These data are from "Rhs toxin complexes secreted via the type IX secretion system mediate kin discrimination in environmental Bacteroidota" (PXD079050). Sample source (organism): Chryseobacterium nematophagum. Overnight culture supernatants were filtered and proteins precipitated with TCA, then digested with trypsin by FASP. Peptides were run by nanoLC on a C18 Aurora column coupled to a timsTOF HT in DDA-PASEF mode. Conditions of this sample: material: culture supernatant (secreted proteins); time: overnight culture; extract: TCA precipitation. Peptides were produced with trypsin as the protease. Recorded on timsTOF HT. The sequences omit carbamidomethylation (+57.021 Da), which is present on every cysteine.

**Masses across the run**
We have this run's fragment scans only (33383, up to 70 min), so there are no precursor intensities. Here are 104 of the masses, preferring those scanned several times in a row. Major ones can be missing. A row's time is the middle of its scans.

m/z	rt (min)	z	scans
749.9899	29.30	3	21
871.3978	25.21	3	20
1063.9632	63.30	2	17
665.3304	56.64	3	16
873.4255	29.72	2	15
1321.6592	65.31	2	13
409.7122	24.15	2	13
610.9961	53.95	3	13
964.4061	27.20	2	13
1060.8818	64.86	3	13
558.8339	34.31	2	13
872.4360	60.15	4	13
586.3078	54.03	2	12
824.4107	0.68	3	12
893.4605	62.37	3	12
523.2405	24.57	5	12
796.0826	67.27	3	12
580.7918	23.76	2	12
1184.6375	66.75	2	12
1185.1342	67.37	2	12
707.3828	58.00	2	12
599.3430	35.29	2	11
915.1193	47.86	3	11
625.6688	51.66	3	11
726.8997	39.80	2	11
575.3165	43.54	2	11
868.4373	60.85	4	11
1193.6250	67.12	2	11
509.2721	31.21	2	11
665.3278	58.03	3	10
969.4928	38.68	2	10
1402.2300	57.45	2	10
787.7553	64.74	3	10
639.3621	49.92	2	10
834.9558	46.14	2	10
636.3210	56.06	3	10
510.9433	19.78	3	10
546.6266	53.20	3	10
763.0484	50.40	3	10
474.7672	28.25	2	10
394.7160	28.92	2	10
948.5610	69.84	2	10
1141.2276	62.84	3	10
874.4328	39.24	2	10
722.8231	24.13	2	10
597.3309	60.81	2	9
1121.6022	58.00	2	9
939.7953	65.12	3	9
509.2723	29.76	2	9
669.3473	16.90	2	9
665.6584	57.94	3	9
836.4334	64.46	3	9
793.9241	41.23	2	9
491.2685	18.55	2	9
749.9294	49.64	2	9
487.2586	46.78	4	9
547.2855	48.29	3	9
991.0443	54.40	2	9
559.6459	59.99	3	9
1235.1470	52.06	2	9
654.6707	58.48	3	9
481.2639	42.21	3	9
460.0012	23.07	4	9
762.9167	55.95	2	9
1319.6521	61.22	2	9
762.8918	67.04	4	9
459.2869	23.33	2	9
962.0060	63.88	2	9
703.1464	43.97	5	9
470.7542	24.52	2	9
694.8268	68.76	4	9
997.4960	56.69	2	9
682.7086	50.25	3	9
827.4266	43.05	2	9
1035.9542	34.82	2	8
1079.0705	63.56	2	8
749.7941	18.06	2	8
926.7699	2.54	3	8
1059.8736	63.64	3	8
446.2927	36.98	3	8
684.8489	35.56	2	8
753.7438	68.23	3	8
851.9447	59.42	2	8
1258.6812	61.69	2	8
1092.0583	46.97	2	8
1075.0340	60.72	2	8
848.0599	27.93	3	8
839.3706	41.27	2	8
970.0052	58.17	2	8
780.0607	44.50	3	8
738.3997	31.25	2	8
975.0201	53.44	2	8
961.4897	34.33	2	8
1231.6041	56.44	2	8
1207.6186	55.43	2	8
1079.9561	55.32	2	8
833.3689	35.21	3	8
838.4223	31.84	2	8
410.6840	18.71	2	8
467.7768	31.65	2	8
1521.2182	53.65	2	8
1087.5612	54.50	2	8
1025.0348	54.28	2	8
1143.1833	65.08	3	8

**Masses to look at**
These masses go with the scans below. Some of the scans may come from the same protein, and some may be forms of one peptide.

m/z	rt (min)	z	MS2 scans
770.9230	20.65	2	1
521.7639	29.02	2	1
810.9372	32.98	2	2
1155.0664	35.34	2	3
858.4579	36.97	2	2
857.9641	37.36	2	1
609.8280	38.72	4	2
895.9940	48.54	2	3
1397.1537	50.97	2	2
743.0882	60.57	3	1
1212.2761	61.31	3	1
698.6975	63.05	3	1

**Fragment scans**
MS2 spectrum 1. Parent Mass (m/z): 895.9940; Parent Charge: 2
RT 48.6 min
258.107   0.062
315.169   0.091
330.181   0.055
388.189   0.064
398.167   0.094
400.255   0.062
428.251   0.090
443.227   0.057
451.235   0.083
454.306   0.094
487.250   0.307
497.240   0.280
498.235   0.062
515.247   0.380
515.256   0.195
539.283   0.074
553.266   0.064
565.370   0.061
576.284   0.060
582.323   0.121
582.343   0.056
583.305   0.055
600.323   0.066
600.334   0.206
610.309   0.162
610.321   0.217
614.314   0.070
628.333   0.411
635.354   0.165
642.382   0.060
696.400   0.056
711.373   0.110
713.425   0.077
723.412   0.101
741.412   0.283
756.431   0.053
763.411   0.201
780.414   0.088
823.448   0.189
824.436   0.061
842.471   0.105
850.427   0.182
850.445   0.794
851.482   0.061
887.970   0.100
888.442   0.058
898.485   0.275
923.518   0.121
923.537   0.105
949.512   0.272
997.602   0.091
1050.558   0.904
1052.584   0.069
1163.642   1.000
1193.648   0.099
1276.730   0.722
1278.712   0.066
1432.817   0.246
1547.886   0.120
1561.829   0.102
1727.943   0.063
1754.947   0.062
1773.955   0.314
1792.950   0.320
Fragment assignments: y6 at 635.354; y7 at 763.411; y8 at 850.445; y9 at 949.512; y10 at 1050.558; y11 at 1163.642; y11++ at 582.323; y12 at 1276.730; y14 at 1432.817; b3 at 258.107; b6 at 515.247; b7 at 628.333; b8 at 741.412; b9 at 842.471; b5-H2O at 398.167; b6-H2O at 497.240; b7-H2O at 610.321; b8-H2O at 723.412; b10-H2O at 923.518; a6 at 487.250; a7 at 600.334; a8 at 713.425; internal VSQ at 315.169
Possible sequences:
1. AEGTGVILTVSQNAFGVK (prob. 99%)
Protein: Electron transfer flavoprotein subunit alpha/FixB family protein (D1632_11845, A0A3M7L8H5)

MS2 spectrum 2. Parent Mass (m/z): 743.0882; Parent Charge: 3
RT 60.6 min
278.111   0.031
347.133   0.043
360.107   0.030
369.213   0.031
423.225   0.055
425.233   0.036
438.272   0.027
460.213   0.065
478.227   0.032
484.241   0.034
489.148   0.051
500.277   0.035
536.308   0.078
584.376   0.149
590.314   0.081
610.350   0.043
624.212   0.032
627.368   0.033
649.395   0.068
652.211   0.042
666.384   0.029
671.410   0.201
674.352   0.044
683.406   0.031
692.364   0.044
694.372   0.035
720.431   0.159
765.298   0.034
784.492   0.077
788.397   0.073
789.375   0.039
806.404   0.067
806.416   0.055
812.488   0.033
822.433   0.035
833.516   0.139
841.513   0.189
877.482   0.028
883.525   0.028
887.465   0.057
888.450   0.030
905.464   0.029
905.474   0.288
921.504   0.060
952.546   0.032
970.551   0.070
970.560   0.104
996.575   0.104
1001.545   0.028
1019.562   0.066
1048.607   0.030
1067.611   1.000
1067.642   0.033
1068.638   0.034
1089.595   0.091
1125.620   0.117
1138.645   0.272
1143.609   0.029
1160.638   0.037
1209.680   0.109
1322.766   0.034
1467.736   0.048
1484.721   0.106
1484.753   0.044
Fragment assignments: y5 at 584.376; y6 at 671.410; y7 at 784.492; y8 at 841.513; y9 at 970.560; y10 at 1067.611; y11 at 1138.645; y12 at 1209.680; y13 at 1322.766; b2 at 278.111; b4 at 478.227; b6 at 692.364; b7 at 806.404; b8 at 905.474; b10 at 1089.595; b11 at 1160.638; y9-H2O at 952.546; b3-H2O at 347.133; b4-H2O at 460.213; b6-H2O at 674.352; b7-H2O at 788.397; b7-NH3 at 789.375; b8-H2O at 887.465; b8-NH3 at 888.450; b11-NH3 at 1143.609; a8 at 877.482; internal PLQV at 438.272; internal PEGIS at 484.241
Possible sequences:
1. NYSLITNVLAAPEGISPLQVK (prob. 99%)
Protein: Electron transfer flavoprotein subunit alpha/FixB family protein (D1632_11845, A0A3M7L8H5)

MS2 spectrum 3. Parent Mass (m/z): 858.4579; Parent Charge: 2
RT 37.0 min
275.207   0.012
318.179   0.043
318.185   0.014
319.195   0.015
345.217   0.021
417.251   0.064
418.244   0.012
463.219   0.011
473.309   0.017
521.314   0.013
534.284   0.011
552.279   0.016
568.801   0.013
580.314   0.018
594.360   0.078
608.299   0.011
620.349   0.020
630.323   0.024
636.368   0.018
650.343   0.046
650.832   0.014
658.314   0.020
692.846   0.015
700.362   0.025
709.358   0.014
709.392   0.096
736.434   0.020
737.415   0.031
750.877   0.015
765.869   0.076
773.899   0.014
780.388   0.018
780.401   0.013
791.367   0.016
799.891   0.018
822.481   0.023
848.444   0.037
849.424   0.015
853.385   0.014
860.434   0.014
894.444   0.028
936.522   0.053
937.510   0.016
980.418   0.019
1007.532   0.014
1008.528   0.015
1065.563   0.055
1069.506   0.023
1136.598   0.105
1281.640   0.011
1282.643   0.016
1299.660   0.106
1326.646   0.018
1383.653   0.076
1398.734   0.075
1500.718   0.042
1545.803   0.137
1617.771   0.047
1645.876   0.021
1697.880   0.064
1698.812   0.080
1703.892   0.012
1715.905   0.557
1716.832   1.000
Fragment assignments: y2 at 275.207; y5 at 594.360; y6 at 709.392; y7 at 822.481; y8 at 936.522; y9 at 1065.563; y10 at 1136.598; y10++ at 568.801; y11 at 1299.660; y11++ at 650.343; y12 at 1398.734; y13 at 1545.803; b3 at 318.179; b4 at 417.251; b5 at 580.314; b7 at 780.388; b8 at 894.444; b9 at 1007.532; y11-H2O at 1281.640; y11-NH3 at 1282.643; precursor at 1715.905; internal VYAE at 463.219; b9 isotope at 1008.528
Possible sequences:
1. AVFVYAENIN(+0.98)GVYKK (prob. 99%)
Protein: Electron transfer flavoprotein subunit alpha/FixB family protein (D1632_11845, A0A3M7L8H5)

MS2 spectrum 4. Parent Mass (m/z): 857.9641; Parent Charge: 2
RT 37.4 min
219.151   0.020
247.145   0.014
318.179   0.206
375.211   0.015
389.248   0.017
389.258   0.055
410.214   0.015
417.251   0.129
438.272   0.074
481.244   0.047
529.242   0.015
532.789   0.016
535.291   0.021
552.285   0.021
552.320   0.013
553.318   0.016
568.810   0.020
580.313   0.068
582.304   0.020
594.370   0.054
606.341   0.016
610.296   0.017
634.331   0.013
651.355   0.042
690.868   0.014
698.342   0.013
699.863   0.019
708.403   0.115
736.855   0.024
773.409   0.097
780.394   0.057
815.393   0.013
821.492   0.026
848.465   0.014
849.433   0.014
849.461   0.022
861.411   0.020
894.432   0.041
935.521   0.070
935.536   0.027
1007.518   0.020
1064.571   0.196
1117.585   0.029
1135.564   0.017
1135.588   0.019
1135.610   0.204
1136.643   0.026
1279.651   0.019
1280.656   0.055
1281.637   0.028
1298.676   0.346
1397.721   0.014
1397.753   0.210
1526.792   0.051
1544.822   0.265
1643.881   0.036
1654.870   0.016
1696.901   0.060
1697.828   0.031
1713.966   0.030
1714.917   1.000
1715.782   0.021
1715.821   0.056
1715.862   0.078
Compared with scan 3, this peptide measures about 0.99 Da lighter. Recurring here: that scan's b3, b4, b5, b7, b8, b9 and y5. Moved by the same mass: scan 3's y6 to 708.403, y7 to 821.492, y8 to 935.536, y9 to 1064.571, y10 to 1135.610.
Fragment assignments: y3 at 438.272; y5 at 594.370; y6 at 708.403; y7 at 821.492; y8 at 935.536; y9 at 1064.571; y9++ at 532.789; y10 at 1135.610; y11 at 1298.676; y12 at 1397.753; y13 at 1544.822; y14 at 1643.881; b3 at 318.179; b4 at 417.251; b5 at 580.313; b6 at 651.355; b7 at 780.394; b8 at 894.432; b9 at 1007.518; y10-H2O at 1117.585; y11-H2O at 1280.656; y11-NH3 at 1281.637; y12-NH3++ at 690.868; y13-H2O at 1526.792; a4 at 389.258; a5 at 552.320; precursor-NH3++ at 849.461; precursor at 1714.917; internal VF-CO at 219.151; internal VF at 247.145; internal FVYA at 481.244
Possible sequences:
1. AVFVYAENINGVYKK (prob. 99%)
Protein: Electron transfer flavoprotein subunit alpha/FixB family protein (D1632_11845, A0A3M7L8H5)

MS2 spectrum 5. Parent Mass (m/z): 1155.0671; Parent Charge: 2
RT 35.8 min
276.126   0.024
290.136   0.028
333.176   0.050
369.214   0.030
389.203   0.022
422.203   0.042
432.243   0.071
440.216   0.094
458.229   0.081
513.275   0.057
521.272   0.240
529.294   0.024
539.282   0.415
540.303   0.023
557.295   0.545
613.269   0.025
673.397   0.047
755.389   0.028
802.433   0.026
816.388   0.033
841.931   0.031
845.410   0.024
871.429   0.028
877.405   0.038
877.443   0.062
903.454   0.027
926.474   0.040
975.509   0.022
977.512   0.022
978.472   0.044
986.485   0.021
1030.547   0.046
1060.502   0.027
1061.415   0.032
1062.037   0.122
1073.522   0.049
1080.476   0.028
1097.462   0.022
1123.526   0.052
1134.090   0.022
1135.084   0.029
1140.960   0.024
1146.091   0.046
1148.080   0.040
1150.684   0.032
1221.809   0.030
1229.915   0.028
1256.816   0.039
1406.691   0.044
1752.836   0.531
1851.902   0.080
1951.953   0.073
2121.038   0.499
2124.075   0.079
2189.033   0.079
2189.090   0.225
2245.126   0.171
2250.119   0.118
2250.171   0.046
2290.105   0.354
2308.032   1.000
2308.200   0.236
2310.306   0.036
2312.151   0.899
Fragment assignments: y3 at 333.176; y4 at 432.243; y6 at 673.397; y7 at 802.433; y17 at 1752.836; y18 at 1851.902; y21 at 2121.038; b5 at 458.229; b6 at 557.295; b8 at 755.389; b11 at 1060.502; b5-H2O at 440.216; b6-H2O at 539.282; internal TST at 290.136; internal PATV at 369.214
Possible sequences:
1. TSPATVPTM(+15.99)GTSTSTAEQIVQ(+0.98)GK (prob. 25%)
2. none of these (prob. 75%)
Protein: Cytochrome C (D1632_01175, A0A3M7LEV6), if the peptide is right

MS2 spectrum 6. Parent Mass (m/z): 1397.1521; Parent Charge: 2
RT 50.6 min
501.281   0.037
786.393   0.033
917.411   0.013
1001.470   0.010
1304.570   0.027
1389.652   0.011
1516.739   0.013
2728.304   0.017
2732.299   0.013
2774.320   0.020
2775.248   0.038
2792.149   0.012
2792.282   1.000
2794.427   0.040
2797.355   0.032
Fragment assignments: none made
Possible sequences: unassigned

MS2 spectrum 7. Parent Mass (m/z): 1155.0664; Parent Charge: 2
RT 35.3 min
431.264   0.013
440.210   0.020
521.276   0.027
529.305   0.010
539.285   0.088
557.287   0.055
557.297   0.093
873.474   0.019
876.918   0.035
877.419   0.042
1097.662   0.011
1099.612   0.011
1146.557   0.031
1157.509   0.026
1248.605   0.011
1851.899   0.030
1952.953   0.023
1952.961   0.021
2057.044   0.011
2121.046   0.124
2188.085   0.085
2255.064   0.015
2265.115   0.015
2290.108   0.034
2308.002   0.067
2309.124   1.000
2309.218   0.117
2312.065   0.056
Fragment assignments: y4 at 431.264; y8 at 873.474; y17++ at 876.918; y18 at 1851.899; y19 at 1952.953; y21 at 2121.046; b6 at 557.297; y21-CH4SO at 2057.044; b5-H2O at 440.210; b6-H2O at 539.285; precursor-NH3++ at 1146.557; precursor at 2309.124; y17++ isotope at 877.419
Possible sequences:
1. TSPATVPTM(+15.99)GTSTSTAEQ(+0.98)IVQGK (prob. 75%)
2. TSPATVPTM(+15.99)GTSTSTAEQIVQ(+0.98)GK (prob. 5%)
3. none of these (prob. 20%)
The peaks do not settle the modification site.
Protein: Cytochrome C (D1632_01175, A0A3M7LEV6)

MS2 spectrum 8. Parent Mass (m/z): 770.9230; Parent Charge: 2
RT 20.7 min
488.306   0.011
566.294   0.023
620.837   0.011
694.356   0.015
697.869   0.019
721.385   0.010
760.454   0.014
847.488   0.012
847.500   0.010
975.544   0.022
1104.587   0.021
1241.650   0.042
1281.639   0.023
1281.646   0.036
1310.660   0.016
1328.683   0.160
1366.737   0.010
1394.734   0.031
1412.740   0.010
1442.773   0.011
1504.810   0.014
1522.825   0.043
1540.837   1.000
Fragment assignments: y4 at 488.306; y7 at 760.454; y8 at 847.488; y9 at 975.544; y10 at 1104.587; y11 at 1241.650; y12 at 1328.683; y13++ at 721.385; b5 at 566.294; b6 at 694.356; b12 at 1281.646; b13 at 1394.734; b13++ at 697.869; y12-H2O at 1310.660; a13 at 1366.737; precursor at 1540.837
Possible sequences:
1. VISHEQSSGKLDLK (prob. 99%)
Protein: Electron transfer flavoprotein subunit alpha/FixB family protein (D1632_11845, A0A3M7L8H5)

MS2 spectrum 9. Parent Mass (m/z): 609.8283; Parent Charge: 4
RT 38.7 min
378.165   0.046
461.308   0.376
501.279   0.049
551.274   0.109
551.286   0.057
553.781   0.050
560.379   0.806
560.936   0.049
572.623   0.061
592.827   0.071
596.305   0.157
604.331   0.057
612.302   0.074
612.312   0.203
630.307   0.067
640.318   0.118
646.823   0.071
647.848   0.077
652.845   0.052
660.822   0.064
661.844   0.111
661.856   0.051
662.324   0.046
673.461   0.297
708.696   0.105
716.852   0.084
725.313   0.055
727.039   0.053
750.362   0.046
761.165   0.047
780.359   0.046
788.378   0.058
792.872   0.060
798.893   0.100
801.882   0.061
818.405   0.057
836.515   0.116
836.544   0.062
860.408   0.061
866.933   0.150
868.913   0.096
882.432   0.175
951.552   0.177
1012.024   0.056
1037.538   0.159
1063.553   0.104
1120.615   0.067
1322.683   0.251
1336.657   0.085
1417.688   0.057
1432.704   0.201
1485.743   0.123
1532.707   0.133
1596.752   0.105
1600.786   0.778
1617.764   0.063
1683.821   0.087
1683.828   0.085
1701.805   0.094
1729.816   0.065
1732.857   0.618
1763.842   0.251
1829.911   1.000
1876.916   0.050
Fragment assignments: y4 at 461.308; y5 at 560.379; y6 at 673.461; y7 at 836.515; y8 at 951.552; y16++ at 1012.024; y17+++ at 708.696; b9 at 1037.538; b10++ at 612.312; b11 at 1322.683; b11++ at 661.844; b12 at 1485.743; b13 at 1600.786; b14 at 1763.842; b14++ at 882.432; b15 at 1876.916; b11-H2O++ at 652.845; internal VYD at 378.165; internal HQWV at 551.274
Possible sequences:
1. AKLTTEQHQWVYDYIVSVKK (prob. 99%)
Protein: Cytochrome C (D1632_01175, A0A3M7LEV6)

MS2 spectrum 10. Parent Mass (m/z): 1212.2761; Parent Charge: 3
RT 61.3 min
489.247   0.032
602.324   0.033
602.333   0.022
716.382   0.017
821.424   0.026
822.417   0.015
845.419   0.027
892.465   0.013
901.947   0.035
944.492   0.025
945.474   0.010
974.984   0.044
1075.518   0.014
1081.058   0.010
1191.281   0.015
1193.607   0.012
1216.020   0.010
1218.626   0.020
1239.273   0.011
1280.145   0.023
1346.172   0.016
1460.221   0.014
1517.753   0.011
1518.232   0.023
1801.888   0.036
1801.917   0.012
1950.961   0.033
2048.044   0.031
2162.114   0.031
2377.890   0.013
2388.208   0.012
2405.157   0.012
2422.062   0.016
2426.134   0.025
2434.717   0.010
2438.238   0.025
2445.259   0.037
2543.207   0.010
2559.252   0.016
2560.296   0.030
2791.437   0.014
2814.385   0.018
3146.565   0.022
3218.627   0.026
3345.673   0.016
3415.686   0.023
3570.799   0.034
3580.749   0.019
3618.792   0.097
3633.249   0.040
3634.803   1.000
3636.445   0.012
Fragment assignments: y7 at 821.424; y8 at 892.465; y17 at 1801.888; y18++ at 974.984; y19 at 2048.044; y20++ at 1081.058; y22 at 2388.208; y23 at 2445.259; y24 at 2560.296; y25++ at 1346.172; y27++ at 1460.221; y29 at 3146.565; y31 at 3345.673; b5 at 489.247; b6 at 602.333; b7 at 716.382; b8 at 845.419; b9 at 944.492; b10 at 1075.518; b24 at 2543.207; b27 at 2814.385; precursor at 3634.803
Possible sequences:
1. AFAQAINEVMDGNIIVFPHTTDASSIAPM(+15.99)LAVM(+15.99)K (prob. 90%)
Protein: Electron transfer flavoprotein subunit alpha/FixB family protein (D1632_11845, A0A3M7L8H5)

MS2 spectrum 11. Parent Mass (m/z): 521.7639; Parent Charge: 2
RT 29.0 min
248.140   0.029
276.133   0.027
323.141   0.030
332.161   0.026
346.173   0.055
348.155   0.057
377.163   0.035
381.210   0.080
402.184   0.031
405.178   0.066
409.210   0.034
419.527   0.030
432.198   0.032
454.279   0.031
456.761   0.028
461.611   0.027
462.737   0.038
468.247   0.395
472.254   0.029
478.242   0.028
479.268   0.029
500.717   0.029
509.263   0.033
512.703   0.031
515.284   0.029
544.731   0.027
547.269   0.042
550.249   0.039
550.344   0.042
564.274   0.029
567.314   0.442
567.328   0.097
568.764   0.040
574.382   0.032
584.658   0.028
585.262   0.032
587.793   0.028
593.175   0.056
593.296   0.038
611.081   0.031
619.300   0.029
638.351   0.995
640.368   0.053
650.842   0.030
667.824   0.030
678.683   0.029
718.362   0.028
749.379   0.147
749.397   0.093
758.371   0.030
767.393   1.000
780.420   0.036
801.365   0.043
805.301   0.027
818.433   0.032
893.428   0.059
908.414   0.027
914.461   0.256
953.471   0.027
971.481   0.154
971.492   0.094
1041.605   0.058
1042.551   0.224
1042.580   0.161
Fragment assignments: y3 at 381.210; y4 at 468.247; y5 at 567.314; y6 at 638.351; y7 at 767.393; y8 at 914.461; y9 at 971.481; b3 at 276.133; b4 at 405.178; y7-H2O at 749.379; y9-H2O at 953.471; a3 at 248.140; internal FEA at 348.155
Possible sequences:
1. AGFEAVSYAK (prob. 99%)
Protein: Electron transfer flavoprotein subunit alpha/FixB family protein (D1632_11845, A0A3M7L8H5)

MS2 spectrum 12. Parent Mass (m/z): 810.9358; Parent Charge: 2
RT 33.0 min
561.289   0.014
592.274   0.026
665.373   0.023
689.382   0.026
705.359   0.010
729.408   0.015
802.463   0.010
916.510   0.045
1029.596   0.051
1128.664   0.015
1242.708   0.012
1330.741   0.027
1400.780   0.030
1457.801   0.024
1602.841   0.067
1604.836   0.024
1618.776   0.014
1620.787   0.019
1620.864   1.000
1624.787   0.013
Fragment assignments: y5 at 561.289; y6 at 689.382; y7 at 802.463; y8 at 916.510; y9 at 1029.596; y10 at 1128.664; y11 at 1242.708; y12++ at 665.373; y13 at 1400.780; y14 at 1457.801; y14++ at 729.408; b6 at 592.274; b7 at 705.359; precursor at 1620.864
Possible sequences:
1. YGASNVINIKDEGLK (prob. 99%)
Protein: Electron transfer flavoprotein subunit alpha/FixB family protein (D1632_11845, A0A3M7L8H5)

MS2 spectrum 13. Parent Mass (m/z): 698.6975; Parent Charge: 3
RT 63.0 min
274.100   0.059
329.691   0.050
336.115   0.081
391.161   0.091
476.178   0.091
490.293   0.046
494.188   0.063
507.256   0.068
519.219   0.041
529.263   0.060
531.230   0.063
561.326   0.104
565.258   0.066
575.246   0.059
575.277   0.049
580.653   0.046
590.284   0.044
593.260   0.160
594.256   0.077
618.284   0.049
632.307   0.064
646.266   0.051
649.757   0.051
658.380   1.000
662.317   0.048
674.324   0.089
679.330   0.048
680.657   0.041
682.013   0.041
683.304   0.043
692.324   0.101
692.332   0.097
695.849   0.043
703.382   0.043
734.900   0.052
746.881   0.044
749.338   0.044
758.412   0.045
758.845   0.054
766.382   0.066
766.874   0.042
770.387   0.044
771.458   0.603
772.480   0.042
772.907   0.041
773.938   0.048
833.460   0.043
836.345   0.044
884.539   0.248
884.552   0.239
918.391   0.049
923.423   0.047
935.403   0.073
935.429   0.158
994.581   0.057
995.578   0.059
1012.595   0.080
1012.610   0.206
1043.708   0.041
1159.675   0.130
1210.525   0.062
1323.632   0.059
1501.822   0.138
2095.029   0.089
Fragment assignments: y4 at 490.293; y5 at 561.326; y6 at 658.380; y6++ at 329.691; y7 at 771.458; y8 at 884.539; y9 at 1012.610; y10 at 1159.675; y14 at 1501.822; b3 at 274.100; b5 at 494.188; b6 at 593.260; b7 at 692.324; b8 at 749.338; b10 at 935.403; b12 at 1210.525; b13 at 1323.632; y9-H2O at 994.581; y9-NH3 at 995.578; b5-H2O at 476.178; b6-H2O at 575.246; b7-H2O at 674.324; a6 at 565.258; internal GDAF at 391.161
Possible sequences:
1. SADYGVVGDAFQIIPALTEK (prob. 99%)
Protein: Electron transfer flavoprotein subunit alpha/FixB family protein (D1632_11845, A0A3M7L8H5)

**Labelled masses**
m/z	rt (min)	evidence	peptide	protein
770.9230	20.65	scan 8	VISHEQSSGKLDLK	Electron transfer flavoprotein subunit alpha/FixB family protein (A0A3M7L8H5)
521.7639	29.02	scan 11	AGFEAVSYAK	Electron transfer flavoprotein subunit alpha/FixB family protein (A0A3M7L8H5)
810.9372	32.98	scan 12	YGASNVINIKDEGLK	Electron transfer flavoprotein subunit alpha/FixB family protein (A0A3M7L8H5)
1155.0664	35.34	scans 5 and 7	TSPATVPTM(+15.99)GTSTSTAEQ(+0.98)IVQGK (site uncertain)	Cytochrome C (A0A3M7LEV6)
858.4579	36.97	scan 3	AVFVYAENIN(+0.98)GVYKK	Electron transfer flavoprotein subunit alpha/FixB family protein (A0A3M7L8H5)
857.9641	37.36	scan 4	AVFVYAENINGVYKK	Electron transfer flavoprotein subunit alpha/FixB family protein (A0A3M7L8H5)
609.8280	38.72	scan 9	AKLTTEQHQWVYDYIVSVKK	Cytochrome C (A0A3M7LEV6)
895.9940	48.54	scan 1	AEGTGVILTVSQNAFGVK	Electron transfer flavoprotein subunit alpha/FixB family protein (A0A3M7L8H5)
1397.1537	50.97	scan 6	unlabelled	-
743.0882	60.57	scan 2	NYSLITNVLAAPEGISPLQVK	Electron transfer flavoprotein subunit alpha/FixB family protein (A0A3M7L8H5)
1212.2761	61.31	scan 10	AFAQAINEVMDGNIIVFPHTTDASSIAPM(+15.99)LAVM(+15.99)K	Electron transfer flavoprotein subunit alpha/FixB family protein (A0A3M7L8H5)
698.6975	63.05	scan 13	SADYGVVGDAFQIIPALTEK	Electron transfer flavoprotein subunit alpha/FixB family protein (A0A3M7L8H5)

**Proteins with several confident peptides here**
- Scans 1, 2, 3, 4, 8, 10, 11, 12 and 13: 8 peptides of Electron transfer flavoprotein subunit alpha/FixB family protein (D1632_11845, A0A3M7L8H5). These scans cover residues 2-26, 53-67, 73-127, 141-158, 180-193 and 290-309 of its 315 residues.
- Scans 7 and 9: 2 peptides of Cytochrome C (D1632_01175, A0A3M7LEV6). These scans cover residues 22-44 and 79-98 of its 98 residues. Scan 5 may belong here too.